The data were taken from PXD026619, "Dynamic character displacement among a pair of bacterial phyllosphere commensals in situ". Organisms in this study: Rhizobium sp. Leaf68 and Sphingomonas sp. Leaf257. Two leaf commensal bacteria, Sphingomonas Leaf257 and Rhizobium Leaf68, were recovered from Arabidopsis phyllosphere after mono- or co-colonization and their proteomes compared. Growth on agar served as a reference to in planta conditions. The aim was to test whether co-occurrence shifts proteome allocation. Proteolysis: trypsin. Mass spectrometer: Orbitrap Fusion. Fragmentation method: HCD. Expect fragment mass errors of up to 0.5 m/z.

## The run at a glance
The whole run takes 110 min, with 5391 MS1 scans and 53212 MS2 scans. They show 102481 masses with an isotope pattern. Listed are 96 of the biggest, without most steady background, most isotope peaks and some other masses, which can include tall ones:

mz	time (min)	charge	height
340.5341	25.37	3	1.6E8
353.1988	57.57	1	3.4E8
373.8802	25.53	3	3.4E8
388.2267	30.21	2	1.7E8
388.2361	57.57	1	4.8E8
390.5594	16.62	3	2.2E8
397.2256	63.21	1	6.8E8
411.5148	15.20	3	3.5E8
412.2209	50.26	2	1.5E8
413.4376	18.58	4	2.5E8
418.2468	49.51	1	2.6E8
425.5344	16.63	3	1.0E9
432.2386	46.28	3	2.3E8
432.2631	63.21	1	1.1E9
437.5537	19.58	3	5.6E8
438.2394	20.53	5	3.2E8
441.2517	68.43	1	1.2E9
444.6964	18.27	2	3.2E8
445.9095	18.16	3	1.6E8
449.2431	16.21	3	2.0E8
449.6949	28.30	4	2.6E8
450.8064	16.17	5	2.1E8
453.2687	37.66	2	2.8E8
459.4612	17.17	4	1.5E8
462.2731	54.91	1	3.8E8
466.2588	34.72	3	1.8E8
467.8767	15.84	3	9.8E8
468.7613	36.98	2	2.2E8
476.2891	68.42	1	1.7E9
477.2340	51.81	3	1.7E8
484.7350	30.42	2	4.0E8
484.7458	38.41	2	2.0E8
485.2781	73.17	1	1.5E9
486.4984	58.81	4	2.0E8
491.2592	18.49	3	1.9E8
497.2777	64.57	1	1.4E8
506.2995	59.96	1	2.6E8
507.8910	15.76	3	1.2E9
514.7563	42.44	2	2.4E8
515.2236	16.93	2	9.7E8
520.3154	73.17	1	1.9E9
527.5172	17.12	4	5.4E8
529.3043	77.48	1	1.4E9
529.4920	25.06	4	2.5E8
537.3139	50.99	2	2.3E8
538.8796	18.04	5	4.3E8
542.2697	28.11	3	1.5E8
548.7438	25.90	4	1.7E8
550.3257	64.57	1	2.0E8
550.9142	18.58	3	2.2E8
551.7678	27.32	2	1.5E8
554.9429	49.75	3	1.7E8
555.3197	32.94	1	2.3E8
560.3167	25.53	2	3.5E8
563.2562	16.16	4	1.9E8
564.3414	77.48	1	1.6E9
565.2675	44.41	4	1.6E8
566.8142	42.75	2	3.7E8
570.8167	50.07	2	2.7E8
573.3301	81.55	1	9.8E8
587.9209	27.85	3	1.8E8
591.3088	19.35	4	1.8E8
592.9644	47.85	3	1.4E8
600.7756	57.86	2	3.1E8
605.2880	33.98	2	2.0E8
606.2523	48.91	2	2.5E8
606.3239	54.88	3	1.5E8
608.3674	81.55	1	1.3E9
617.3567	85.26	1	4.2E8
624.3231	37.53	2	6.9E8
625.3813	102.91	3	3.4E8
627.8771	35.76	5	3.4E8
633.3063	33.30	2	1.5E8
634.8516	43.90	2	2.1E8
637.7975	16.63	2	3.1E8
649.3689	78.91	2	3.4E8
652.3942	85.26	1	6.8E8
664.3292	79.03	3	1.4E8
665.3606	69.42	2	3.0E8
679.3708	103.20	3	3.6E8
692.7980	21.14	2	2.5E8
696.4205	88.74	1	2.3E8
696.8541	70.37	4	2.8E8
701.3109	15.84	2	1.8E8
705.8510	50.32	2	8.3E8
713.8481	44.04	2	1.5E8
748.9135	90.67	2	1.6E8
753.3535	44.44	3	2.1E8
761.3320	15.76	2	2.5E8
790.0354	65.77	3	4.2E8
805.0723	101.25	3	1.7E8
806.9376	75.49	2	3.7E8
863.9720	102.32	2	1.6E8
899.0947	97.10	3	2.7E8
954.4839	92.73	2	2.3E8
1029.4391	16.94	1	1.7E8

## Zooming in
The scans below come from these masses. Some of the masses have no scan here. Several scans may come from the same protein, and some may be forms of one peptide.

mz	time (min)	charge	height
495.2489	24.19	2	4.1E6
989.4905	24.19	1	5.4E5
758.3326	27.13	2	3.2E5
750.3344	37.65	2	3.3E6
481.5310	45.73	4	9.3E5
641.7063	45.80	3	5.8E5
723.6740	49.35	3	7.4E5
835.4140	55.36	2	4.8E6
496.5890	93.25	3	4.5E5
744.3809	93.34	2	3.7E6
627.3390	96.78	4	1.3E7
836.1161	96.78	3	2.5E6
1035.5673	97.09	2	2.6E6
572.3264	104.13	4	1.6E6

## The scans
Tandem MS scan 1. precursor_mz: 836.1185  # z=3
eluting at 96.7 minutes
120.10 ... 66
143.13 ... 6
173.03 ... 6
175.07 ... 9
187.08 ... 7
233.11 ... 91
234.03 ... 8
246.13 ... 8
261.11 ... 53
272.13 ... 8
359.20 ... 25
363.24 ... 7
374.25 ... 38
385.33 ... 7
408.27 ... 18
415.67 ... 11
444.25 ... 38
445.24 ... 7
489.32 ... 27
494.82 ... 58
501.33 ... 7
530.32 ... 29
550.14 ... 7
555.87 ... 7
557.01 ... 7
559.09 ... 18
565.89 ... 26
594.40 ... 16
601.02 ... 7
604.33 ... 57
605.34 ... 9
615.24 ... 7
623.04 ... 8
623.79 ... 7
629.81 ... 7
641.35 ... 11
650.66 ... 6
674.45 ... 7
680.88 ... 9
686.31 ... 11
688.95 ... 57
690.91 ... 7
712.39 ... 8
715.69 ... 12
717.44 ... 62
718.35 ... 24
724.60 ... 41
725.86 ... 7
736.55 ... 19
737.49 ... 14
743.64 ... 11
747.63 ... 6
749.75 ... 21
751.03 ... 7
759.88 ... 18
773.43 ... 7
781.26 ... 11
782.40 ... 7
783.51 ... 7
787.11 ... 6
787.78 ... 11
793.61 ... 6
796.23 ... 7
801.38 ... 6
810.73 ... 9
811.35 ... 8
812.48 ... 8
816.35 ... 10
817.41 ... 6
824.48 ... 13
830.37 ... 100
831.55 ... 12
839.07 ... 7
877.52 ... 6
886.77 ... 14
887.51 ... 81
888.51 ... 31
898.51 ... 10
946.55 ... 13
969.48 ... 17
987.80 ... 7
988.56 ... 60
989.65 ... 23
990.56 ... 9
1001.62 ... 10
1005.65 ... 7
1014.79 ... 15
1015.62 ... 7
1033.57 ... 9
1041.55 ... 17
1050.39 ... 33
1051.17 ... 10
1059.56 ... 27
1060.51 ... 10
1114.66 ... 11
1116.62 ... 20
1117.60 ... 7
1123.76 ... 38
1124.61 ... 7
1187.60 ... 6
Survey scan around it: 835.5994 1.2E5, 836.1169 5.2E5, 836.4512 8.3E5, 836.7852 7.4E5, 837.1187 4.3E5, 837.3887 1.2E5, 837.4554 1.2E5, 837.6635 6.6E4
Best candidate: FLFATRPLSLDDAATGLLDDKAR (confidence 0.99)
Interpreted peaks: immonium F (120.10), y1 (175.07), a2 (233.11), y2 (246.13), b2 (261.11), y6 2+ (359.20), y3 (374.25), b3 (408.27), y8 2+ (444.25), y4 (489.32), y9 2+ (494.82), y10 2+ (530.32), y11 2+ (565.89), y5 (604.33), y5 isotope (605.34), y13 2+ (680.88), b12 2+ (688.95), y6 (717.44), y6 isotope (718.35), b13 2+ (724.60), b6 (736.55), y21 3+ (749.75), b14-H2O 2+ (751.03), b14 2+ (759.88), y15 2+ or y22-H2O 3+ (781.26), b15 2+ (810.73), y7-H2O (812.48), b16 2+ (839.07), y8 (887.51), y8 isotope (888.51), b8 (946.55), y9 (988.56), y9 isotope (989.65), y19 2+ (1014.79), b9 (1033.57), y20 2+ (1050.39), y10 (1059.56), y10 isotope (1060.51), y21-H2O 2+ (1114.66), y21 2+ (1123.76)

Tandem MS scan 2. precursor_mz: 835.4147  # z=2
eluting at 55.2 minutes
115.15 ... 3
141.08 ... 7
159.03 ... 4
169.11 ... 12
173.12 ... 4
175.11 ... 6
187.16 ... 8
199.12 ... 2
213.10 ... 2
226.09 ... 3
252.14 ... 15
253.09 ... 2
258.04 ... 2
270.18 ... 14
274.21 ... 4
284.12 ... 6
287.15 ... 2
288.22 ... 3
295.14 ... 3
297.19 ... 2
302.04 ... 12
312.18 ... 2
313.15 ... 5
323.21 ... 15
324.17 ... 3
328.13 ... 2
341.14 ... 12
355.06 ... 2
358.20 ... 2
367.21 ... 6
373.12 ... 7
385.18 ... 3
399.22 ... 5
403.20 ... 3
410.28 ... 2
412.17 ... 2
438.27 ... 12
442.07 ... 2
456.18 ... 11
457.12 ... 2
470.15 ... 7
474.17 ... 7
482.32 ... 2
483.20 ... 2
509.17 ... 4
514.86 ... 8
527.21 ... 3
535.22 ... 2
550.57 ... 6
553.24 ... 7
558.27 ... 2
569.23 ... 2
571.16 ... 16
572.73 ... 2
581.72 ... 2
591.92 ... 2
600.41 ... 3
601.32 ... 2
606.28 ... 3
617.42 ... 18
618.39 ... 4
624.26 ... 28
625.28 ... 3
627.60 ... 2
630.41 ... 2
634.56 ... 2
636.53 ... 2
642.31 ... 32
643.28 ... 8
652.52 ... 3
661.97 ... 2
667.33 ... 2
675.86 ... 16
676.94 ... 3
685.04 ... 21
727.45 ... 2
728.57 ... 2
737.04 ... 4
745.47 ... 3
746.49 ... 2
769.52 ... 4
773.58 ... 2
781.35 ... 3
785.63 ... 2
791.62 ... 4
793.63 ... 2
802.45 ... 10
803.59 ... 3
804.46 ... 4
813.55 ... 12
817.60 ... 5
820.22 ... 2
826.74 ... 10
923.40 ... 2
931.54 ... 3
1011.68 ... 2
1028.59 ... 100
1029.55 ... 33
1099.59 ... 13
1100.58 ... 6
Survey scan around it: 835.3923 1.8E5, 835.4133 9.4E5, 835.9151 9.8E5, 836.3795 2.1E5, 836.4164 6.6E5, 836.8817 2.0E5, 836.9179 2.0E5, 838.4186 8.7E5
Best candidate: DADPATAPEGQPFVVR (confidence 0.99)
Interpreted peaks: a2 (159.03), b2-H2O (169.11), y1 (175.11), b2 (187.16), y2 (274.21), b3-H2O (284.12), b3 (302.04), b4 (399.22), b5 (470.15), b6-H2O (553.24), b6 (571.16), y5 (617.42), y5 isotope (618.39), b7-H2O (624.26), b7 (642.31), b7 isotope (643.28), y13-H2O 2+ (675.86), y13 2+ (685.04), y6-H2O (727.45), y6 (745.47), y6 isotope (746.49), y7 (802.45), y7 isotope (803.59), precursor-H2O 2+ (826.74), y8 (931.54), y9 (1028.59), y9 isotope (1029.55), y10 (1099.59), y10 isotope (1100.58)

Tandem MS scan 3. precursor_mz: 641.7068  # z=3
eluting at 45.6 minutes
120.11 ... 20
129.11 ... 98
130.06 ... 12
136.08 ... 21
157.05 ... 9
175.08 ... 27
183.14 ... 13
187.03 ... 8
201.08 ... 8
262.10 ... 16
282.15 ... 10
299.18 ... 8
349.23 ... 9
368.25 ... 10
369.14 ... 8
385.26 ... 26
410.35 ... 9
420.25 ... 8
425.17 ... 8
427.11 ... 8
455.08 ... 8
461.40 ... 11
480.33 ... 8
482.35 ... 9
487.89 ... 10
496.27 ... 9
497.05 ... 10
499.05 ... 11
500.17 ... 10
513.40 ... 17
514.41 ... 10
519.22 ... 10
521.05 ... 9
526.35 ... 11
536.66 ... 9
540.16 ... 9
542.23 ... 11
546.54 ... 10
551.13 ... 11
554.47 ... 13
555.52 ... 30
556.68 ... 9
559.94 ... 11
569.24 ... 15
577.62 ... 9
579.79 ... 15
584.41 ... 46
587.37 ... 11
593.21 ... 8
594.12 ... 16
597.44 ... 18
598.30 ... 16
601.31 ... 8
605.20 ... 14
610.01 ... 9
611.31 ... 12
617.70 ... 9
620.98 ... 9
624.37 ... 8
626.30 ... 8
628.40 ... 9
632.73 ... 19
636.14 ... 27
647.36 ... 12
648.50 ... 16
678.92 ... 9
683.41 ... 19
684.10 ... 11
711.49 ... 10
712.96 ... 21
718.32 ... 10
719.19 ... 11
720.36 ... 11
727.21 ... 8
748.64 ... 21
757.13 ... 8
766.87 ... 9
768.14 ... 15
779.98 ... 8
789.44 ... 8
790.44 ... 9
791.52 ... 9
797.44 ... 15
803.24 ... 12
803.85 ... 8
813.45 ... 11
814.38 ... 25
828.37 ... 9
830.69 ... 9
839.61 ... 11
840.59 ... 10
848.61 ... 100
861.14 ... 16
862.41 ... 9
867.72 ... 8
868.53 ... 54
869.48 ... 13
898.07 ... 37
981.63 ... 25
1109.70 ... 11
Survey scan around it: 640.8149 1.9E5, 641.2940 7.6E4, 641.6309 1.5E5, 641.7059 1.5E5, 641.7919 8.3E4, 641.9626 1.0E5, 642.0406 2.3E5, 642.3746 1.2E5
Best candidate: KVAEAESVKLGQVAQPLR (confidence 0.99)
Interpreted peaks: y1 (175.08), b3 (299.18), y3-NH3 (368.25), y3 (385.26), y4-NH3 (496.27), y4 (513.40), y10 2+ (555.52), y5 (584.41), b6-NH3 (611.31), b12 2+ (620.98), b6 (628.40), y12 2+ (648.50), y6 (683.41), y13 2+ (712.96), y14 2+ (748.64), b8-NH3 (797.44), b8 (814.38), y16 2+ (848.61), y8 (868.53), y8 isotope (869.48), y17 2+ (898.07), y9 (981.63), y10 (1109.70)

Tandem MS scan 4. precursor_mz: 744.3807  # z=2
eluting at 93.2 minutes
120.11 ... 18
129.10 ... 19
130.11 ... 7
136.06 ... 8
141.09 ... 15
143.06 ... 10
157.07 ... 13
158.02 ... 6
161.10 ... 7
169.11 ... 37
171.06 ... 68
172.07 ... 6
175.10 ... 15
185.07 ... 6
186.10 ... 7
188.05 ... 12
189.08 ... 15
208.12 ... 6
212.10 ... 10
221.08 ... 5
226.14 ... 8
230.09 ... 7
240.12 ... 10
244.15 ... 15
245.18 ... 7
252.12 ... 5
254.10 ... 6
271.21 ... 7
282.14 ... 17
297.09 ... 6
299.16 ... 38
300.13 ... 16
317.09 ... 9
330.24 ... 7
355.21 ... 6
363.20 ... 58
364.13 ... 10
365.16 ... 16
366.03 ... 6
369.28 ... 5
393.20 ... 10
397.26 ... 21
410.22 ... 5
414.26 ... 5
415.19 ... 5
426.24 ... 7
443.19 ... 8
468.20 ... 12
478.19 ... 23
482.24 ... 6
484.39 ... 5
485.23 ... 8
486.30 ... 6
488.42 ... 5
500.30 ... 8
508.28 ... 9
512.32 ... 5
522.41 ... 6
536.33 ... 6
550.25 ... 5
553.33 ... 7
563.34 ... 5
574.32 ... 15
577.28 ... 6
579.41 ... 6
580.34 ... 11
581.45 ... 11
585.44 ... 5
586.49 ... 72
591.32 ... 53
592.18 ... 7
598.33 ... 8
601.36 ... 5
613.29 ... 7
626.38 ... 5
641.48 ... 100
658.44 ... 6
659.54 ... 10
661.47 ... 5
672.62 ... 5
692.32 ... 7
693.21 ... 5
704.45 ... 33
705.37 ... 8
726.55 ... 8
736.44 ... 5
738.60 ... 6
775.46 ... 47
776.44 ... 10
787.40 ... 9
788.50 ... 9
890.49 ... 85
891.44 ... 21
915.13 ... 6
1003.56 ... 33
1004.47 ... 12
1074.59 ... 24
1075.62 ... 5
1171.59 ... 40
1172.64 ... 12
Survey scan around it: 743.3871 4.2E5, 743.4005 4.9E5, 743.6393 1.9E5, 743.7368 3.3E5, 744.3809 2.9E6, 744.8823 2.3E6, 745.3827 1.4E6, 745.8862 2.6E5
Best candidate: STQPAIDAILDGMR (confidence 0.99)
Interpreted peaks: y1-H2O (157.07), a2 (161.10), b2-H2O (171.06), y1 (175.10), b2 (189.08), b3-H2O (299.16), b3 (317.09), y3 (363.20), y3 isotope (364.13), b4-NH3 (397.26), b4 (414.26), b5-NH3 (468.20), y4 (478.19), b5 (485.23), y5-NH3 (574.32), b6-H2O (580.34), b6-NH3 (581.45), y11 2+ (586.49), y5 (591.32), y5 isotope (592.18), b6 (598.33), y12-H2O 2+ (641.48), y6 (704.45), y6 isotope (705.37), y7 (775.46), y7 isotope (776.44), y8 (890.49), y8 isotope (891.44), y9 (1003.56), y9 isotope (1004.47), y10 (1074.59), y10 isotope (1075.62), y11 (1171.59), y11 isotope (1172.64)

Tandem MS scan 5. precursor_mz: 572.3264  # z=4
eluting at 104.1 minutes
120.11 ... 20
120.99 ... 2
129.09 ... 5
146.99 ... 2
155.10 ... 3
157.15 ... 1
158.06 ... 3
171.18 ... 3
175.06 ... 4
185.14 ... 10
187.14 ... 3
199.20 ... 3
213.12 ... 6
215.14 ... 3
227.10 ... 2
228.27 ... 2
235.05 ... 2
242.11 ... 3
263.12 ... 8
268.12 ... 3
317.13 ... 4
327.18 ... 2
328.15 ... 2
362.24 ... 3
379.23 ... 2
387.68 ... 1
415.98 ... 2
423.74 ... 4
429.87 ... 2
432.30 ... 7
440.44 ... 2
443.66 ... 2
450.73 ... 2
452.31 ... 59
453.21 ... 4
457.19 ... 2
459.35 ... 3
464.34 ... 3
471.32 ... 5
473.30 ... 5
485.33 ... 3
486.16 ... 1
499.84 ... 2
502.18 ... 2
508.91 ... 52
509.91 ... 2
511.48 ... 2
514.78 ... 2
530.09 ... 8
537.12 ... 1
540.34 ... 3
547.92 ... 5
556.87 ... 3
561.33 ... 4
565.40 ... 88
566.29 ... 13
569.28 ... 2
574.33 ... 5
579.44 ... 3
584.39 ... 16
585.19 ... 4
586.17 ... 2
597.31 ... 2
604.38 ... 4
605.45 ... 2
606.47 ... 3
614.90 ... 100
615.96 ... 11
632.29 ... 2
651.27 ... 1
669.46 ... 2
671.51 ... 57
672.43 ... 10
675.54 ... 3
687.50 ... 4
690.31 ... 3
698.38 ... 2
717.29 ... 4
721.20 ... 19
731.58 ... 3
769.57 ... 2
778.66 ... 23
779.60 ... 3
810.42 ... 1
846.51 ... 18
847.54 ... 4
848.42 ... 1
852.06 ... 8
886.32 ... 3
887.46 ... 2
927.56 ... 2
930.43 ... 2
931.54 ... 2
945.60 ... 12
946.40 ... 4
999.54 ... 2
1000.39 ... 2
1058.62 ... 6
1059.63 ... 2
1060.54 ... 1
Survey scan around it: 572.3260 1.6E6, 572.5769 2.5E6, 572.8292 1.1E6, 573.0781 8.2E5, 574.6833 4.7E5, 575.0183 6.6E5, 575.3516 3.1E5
Best candidate: KTSPGIFDVLVLLGREESLGR (confidence 0.99)
Interpreted peaks: immonium F (120.11), y2-NH3 (215.14), b3 (317.13), y4 (432.30), y8 2+ (452.31), b5 (471.32), b9 2+ (473.30), y9 2+ (508.91), y5 (561.33), y10 2+ (565.40), b11 2+ (579.44), b6 (584.39), b6 isotope (585.19), y11 2+ (614.90), y12 2+ (671.51), y6 (690.31), y13 2+ or b14 2+ (721.20), b7 (731.58), y14 2+ (778.66), y7 or b8 (846.51), y15 2+ (852.06), b9-H2O (927.56), b9 (945.60), b9 isotope (946.40), b10 (1058.62), b10 isotope (1059.63)

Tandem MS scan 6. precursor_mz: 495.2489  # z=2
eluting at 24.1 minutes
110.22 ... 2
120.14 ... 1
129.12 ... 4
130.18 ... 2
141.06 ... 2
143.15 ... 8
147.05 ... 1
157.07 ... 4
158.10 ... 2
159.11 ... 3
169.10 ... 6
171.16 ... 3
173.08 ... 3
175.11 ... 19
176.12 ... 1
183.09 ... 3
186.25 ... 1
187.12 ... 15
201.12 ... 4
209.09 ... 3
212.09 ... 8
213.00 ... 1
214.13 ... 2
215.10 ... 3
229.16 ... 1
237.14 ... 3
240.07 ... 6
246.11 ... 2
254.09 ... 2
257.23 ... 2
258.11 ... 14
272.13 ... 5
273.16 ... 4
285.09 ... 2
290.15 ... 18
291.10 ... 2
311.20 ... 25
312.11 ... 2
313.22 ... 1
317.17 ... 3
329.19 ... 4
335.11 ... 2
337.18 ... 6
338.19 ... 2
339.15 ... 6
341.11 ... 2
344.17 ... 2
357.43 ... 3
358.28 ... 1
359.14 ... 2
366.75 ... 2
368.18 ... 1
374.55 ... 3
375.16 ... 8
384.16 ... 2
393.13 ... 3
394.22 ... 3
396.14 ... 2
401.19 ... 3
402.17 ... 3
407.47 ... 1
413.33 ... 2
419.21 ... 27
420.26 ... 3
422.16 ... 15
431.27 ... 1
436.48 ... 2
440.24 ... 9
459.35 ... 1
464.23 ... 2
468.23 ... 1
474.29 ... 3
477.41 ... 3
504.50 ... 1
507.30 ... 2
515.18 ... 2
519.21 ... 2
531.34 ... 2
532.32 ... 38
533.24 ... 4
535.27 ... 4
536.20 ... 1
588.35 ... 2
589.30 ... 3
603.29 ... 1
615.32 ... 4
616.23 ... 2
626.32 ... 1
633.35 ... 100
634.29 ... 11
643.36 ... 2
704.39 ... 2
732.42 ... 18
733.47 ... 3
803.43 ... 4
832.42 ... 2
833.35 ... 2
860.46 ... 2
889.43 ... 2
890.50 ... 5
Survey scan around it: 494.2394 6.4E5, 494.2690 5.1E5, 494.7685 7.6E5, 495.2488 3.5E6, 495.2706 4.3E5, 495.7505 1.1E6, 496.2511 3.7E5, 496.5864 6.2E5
Best candidate: EGAVTIEDR (confidence 0.99)
Interpreted peaks: a2 (159.11), b2-H2O (169.10), y1 (175.11), b2 (187.12), b3-H2O (240.07), b3 (258.11), y2-H2O (272.13), y2 (290.15), a4 (329.19), b4-H2O (339.15), y6 2+ (366.75), y3-H2O (401.19), y3 (419.21), y3 isotope (420.26), b5-H2O (440.24), y4 (532.32), y4 isotope (533.24), y5-H2O (615.32), y5 (633.35), y5 isotope (634.29), y6 (732.42), y6 isotope (733.47), y7 (803.43), y8 (860.46)

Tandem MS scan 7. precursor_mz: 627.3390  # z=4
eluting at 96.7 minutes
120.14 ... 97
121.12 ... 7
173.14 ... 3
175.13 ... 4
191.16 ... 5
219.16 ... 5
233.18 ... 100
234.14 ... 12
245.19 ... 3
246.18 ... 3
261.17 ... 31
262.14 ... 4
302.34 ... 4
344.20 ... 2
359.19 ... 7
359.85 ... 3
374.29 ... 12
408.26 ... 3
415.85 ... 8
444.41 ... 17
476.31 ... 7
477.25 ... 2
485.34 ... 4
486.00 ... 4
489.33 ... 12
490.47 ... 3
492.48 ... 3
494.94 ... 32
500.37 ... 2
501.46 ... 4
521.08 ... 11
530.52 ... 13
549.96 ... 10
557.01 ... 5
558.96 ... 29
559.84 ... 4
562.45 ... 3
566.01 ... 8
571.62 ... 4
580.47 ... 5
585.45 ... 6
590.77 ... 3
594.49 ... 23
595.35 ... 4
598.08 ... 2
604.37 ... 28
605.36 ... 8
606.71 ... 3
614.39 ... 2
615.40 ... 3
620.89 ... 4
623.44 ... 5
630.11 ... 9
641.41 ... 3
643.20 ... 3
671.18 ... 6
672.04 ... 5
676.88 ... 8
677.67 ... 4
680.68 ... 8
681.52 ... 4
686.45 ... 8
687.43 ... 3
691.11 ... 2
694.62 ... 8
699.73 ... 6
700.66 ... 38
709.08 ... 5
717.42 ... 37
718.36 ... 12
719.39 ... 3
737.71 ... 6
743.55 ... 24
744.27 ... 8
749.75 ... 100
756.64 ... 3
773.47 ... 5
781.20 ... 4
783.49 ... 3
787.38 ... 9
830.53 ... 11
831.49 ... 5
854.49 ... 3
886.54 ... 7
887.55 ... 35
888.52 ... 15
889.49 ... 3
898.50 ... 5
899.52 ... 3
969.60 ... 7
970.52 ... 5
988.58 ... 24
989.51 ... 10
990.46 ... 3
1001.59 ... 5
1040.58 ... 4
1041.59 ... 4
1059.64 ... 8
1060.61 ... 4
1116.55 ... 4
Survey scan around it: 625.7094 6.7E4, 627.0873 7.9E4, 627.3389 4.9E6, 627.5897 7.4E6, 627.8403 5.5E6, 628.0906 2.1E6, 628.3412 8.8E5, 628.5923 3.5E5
The same neutral mass as scan 1, at another charge and at about the same time. The peaks in common include that scan's y6, y8, y8 2+, y9, y9 2+, y10, y10 2+ and y21 3+.
Best candidate: FLFATRPLSLDDAATGLLDDKAR (confidence 0.99)
Interpreted peaks: immonium F (120.14), y1 (175.13), a2 (233.18), y2 (246.18), b2 (261.17), y3 (374.29), b3 (408.26), y7 2+ or y12 3+ (415.85), y8 2+ (444.41), y4 (489.33), y4 isotope (490.47), y9 2+ (494.94), y15 3+ (521.08), y10 2+ (530.52), y16 3+ (558.96), b5 (580.47), y5 (604.37), y5 isotope (605.36), y19 3+ (676.88), y13 2+ or b12-NH3 2+ (680.68), y20 3+ (700.66), y6 (717.42), y6 isotope (718.36), y21 3+ (749.75), y22 3+ (787.38), y7 (830.53), y7 isotope (831.49), y8 (887.55), y8 isotope (888.52), y9 (988.58), y9 isotope (989.51), y10 (1059.64), y10 isotope (1060.61)

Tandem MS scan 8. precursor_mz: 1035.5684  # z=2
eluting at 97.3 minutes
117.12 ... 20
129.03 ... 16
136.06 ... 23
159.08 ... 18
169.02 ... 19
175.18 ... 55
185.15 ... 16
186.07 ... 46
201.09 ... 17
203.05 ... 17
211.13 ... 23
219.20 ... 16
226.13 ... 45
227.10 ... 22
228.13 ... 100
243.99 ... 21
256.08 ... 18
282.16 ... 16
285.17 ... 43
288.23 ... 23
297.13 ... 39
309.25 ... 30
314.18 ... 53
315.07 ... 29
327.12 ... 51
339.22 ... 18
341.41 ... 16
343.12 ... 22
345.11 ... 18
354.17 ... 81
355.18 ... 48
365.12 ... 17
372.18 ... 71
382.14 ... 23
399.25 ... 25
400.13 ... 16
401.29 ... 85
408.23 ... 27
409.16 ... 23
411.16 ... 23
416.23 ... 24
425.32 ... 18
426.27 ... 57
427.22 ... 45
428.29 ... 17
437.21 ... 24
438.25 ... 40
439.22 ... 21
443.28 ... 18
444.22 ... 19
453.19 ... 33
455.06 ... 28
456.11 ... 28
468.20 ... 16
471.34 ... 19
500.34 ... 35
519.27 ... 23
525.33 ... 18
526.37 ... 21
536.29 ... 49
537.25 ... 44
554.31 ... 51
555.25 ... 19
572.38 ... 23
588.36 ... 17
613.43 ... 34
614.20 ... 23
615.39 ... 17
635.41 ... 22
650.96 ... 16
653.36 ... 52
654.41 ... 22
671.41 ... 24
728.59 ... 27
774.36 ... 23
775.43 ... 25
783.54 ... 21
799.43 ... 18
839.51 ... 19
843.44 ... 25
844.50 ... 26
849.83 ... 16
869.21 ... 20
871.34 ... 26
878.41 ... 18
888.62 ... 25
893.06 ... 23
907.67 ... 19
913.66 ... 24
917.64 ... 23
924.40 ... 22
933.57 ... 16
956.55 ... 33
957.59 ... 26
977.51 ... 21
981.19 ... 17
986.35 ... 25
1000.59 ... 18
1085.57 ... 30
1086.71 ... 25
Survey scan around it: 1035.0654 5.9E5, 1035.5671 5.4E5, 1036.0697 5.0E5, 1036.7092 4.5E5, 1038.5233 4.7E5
Best candidate: VQGSVTVQNAELDDLVLLR with an M+1 precursor (confidence 0.99)
Interpreted peaks: y1 (175.18), b2-NH3 (211.13), b2 (228.13), b3 (285.17), y2 (288.23), b4-H2O (354.17), b4 (372.18), y3 (401.29), a5 (443.28), b5-H2O (453.19), b5 (471.34), y4 (500.34), b6-H2O (554.31), b6 (572.38), y5 (613.43), b7-H2O (653.36), b7 (671.41), y6 (728.59), b8 (799.43), y7 (843.44), y16 2+ (893.06), y8 (956.55), y8 isotope (957.59), y9 (1085.57), y9 isotope (1086.71)

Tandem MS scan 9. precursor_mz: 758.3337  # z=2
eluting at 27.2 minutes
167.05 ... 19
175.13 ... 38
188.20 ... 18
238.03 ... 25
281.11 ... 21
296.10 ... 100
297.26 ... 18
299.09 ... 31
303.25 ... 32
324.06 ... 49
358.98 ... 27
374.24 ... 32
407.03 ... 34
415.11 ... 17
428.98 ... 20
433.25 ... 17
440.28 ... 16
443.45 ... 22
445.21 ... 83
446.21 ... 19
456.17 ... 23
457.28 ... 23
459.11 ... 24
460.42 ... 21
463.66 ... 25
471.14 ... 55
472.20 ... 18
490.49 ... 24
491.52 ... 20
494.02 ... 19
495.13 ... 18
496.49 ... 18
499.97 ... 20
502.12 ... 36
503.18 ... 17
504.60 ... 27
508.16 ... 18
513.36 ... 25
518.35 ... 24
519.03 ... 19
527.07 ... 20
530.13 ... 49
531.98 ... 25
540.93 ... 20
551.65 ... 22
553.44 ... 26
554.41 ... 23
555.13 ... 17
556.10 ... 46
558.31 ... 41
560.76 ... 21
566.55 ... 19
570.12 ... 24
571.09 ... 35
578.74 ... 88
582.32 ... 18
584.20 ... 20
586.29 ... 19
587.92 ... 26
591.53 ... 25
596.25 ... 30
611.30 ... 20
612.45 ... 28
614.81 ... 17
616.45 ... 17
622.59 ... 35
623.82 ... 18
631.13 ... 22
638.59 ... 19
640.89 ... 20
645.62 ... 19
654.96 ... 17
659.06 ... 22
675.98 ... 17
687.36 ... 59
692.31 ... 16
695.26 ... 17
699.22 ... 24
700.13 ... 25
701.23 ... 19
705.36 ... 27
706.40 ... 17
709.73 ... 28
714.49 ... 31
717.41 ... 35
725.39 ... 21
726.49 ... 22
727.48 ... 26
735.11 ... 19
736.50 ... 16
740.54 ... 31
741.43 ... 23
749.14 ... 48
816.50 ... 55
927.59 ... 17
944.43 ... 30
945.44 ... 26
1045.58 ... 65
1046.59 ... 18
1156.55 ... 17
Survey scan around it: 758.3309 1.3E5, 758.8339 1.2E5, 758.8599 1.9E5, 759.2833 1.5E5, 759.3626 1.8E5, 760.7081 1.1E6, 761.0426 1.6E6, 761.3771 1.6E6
Best candidate: C[Carbamidomethyl]YM[Oxidation]TQEEIAAQR (confidence 0.99)
Interpreted peaks: y1 (175.13), a2 (296.10), y2 (303.25), b2 (324.06), y3 (374.24), y4 (445.21), y4 isotope (446.21), b3 (471.14), b3 isotope (472.20), y5 (558.31), y6 (687.36), b5 (700.13), precursor-H2O 2+ (749.14), y7 (816.50), y8 (944.43), y9 (1045.58), y9 isotope (1046.59)

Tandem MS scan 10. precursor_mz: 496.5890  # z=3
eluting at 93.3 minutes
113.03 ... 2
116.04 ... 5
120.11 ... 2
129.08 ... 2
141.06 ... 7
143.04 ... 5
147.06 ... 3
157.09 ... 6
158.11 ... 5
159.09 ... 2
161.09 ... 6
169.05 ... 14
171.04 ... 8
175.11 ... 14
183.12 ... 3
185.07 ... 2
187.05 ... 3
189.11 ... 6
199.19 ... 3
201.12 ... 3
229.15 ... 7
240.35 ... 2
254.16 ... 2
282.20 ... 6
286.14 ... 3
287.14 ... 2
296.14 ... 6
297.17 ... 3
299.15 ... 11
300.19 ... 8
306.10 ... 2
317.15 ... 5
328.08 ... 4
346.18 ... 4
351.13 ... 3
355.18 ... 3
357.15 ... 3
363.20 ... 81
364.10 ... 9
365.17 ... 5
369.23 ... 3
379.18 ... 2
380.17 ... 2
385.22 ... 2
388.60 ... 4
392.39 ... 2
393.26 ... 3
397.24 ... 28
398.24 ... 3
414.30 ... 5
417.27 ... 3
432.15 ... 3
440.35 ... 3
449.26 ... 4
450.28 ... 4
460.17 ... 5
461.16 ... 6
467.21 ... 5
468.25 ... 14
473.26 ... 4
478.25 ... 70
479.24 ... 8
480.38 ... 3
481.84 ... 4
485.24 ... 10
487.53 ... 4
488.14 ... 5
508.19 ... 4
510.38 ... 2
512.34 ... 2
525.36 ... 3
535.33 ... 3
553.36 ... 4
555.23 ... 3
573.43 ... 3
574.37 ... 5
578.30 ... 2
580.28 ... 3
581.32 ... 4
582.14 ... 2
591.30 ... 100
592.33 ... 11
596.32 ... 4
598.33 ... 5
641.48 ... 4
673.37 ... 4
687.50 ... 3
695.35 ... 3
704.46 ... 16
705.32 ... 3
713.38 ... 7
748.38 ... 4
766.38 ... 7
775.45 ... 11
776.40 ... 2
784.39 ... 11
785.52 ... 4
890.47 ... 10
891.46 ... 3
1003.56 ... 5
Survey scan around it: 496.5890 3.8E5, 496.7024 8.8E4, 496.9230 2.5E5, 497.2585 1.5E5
Same neutral mass as scan 4, in a different charge state and at about the same time. The peaks in common include that scan's y1, y3, y4, y5, y6, y7, y8 and y9.
Best candidate: STQPAIDAILDGMR (confidence 0.99)
Interpreted peaks: a2 (161.09), b2-H2O (171.04), y1 (175.11), b2 (189.11), b3-H2O (299.15), y2 (306.10), b3 (317.15), y3 (363.20), y3 isotope (364.10), b4-NH3 (397.24), b4-NH3 isotope (398.24), b4 (414.30), b5-H2O (467.21), b5-NH3 (468.25), y4 (478.25), y4 isotope (479.24), b5 (485.24), b6-H2O (580.28), b6-NH3 (581.32), y5 (591.30), y5 isotope (592.33), b6 (598.33), y6 (704.46), y6 isotope (705.32), b7 (713.38), y7 (775.45), y7 isotope (776.40), b8 (784.39), b8 isotope (785.52), y8 (890.47), y8 isotope (891.46), y9 (1003.56)

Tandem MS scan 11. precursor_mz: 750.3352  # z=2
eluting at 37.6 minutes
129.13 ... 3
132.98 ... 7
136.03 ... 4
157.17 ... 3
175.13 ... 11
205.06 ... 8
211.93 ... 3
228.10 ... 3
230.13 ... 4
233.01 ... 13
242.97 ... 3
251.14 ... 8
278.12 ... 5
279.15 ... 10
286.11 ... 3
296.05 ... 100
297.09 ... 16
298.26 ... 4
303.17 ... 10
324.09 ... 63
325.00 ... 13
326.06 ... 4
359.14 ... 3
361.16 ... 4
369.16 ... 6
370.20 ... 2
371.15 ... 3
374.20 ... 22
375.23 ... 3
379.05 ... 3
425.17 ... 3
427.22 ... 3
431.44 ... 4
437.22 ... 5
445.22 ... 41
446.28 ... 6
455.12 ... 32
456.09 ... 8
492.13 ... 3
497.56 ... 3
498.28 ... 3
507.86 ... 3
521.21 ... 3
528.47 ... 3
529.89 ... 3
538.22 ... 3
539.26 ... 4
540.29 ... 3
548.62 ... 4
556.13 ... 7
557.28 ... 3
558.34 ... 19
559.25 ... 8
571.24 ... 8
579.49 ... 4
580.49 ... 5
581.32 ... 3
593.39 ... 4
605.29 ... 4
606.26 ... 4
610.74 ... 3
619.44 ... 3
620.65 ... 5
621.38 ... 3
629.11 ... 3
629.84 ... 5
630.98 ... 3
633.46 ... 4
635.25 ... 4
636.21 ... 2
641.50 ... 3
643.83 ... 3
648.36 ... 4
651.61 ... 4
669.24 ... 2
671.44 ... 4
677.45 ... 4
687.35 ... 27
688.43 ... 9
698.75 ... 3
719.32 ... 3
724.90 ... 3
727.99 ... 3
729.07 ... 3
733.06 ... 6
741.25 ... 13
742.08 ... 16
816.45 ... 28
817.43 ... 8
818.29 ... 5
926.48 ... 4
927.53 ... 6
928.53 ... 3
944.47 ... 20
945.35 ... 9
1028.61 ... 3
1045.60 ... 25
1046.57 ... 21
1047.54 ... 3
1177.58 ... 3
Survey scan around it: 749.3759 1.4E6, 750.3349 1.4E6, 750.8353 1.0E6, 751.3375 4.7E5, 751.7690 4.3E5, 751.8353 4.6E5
Against scan 9, this peptide measures about 16.00 Da lighter. Recurring here: scan 9's y2, y3, y4, y5, y6, y7, y8 and y9. Moved by the same mass: scan 9's b3 to 455.12.
Best candidate: C[Carbamidomethyl]YMTQEEIAAQR (confidence 0.99)
Interpreted peaks: a1 (132.98), immonium Y (136.03), y1 (175.13), y2-NH3 (286.11), a2 (296.05), y2 (303.17), b2 (324.09), y3 (374.20), y3 isotope (375.23), b3-H2O (437.22), y4 (445.22), y4 isotope (446.28), b3 (455.12), b3 isotope (456.09), b4-H2O (538.22), b4 (556.13), b4 isotope (557.28), y5 (558.34), y5 isotope (559.25), y6 (687.35), y6 isotope (688.43), precursor-H2O 2+ (741.25), precursor-NH3 2+ (742.08), y7 (816.45), y7 isotope (817.43), y8-H2O (926.48), y8 (944.47), y8 isotope (945.35), y9 (1045.60), y9 isotope (1046.57)

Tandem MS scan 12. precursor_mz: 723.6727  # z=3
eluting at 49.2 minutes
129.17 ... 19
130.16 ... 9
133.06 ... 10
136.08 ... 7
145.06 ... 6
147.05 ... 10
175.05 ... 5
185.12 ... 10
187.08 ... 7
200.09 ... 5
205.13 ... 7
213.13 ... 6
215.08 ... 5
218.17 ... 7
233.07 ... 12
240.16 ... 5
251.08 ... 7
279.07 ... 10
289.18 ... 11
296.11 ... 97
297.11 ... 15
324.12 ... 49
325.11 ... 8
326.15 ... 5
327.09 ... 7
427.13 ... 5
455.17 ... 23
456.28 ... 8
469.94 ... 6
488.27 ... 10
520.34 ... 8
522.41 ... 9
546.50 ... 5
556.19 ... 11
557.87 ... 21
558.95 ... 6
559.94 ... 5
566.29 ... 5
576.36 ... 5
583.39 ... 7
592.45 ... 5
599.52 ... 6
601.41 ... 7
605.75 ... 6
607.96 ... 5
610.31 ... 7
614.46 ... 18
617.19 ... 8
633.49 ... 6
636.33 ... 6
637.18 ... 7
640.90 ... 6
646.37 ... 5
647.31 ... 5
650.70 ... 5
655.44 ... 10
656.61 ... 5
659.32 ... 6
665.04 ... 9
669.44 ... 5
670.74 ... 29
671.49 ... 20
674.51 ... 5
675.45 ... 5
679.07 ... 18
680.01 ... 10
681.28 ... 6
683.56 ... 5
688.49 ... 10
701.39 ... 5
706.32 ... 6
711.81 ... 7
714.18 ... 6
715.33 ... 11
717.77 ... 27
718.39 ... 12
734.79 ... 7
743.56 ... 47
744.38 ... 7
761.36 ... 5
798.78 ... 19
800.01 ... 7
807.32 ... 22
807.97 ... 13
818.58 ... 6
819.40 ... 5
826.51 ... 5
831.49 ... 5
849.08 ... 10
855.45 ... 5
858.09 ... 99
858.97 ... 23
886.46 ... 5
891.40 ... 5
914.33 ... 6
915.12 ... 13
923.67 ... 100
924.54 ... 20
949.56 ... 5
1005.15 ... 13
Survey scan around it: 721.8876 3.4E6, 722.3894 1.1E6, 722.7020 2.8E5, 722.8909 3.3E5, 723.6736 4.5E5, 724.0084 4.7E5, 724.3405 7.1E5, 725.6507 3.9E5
Relative to scan 11, the neutral mass is about 669.34 Da heavier. Shared peaks include scan 11's b2, b3 and b4.
Best candidate: C[Carbamidomethyl]YMTQEEIAAQREAAQAAK (confidence 0.99)
Interpreted peaks: y1-H2O (129.17), a1 (133.06), immonium Y (136.08), y1 (147.05), y2 (218.17), y3 (289.18), a2 (296.11), b2 (324.12), a3 (427.13), b3 (455.17), b3 isotope (456.28), y5 (488.27), y10 2+ (522.41), b4 (556.19), y11 2+ (557.87), y12 2+ (614.46), y13 2+ (679.07), y7 (688.49), precursor-H2O 3+ (717.77), y14 2+ (743.56), y15 2+ (807.32), y8-H2O (826.51), y16-H2O 2+ (849.08), y16 2+ (858.09), y17 2+ (923.67), y18 2+ (1005.15)

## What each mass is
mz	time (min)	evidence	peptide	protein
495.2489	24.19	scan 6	EGAVTIEDR	gltX
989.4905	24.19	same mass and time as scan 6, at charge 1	EGAVTIEDR	gltX
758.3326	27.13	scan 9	C[Carbamidomethyl]YM[Oxidation]TQEEIAAQR	gltX
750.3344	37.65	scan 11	C[Carbamidomethyl]YMTQEEIAAQR	gltX
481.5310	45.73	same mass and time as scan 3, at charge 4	KVAEAESVKLGQVAQPLR	a variant or close relative of gltX
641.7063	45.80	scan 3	KVAEAESVKLGQVAQPLR	a variant or close relative of gltX
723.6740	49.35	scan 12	C[Carbamidomethyl]YMTQEEIAAQREAAQAAK	gltX
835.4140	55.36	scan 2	DADPATAPEGQPFVVR	gltX
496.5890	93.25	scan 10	STQPAIDAILDGMR	gltX
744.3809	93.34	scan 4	STQPAIDAILDGMR	gltX
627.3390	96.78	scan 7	FLFATRPLSLDDAATGLLDDKAR	a variant or close relative of gltX
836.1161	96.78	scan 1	FLFATRPLSLDDAATGLLDDKAR	a variant or close relative of gltX
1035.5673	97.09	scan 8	VQGSVTVQNAELDDLVLLR with an M+1 precursor	gltX
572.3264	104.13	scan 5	KTSPGIFDVLVLLGREESLGR	a variant or close relative of gltX

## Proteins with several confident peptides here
- Scans 1, 2, 3, 4, 5, 6, 7, 8, 9, 10, 11 and 12: 9 peptides of Glutamate--tRNA ligase (gltX, A0A147JBE2, Sphingomonas sanguinis) or of its close relatives.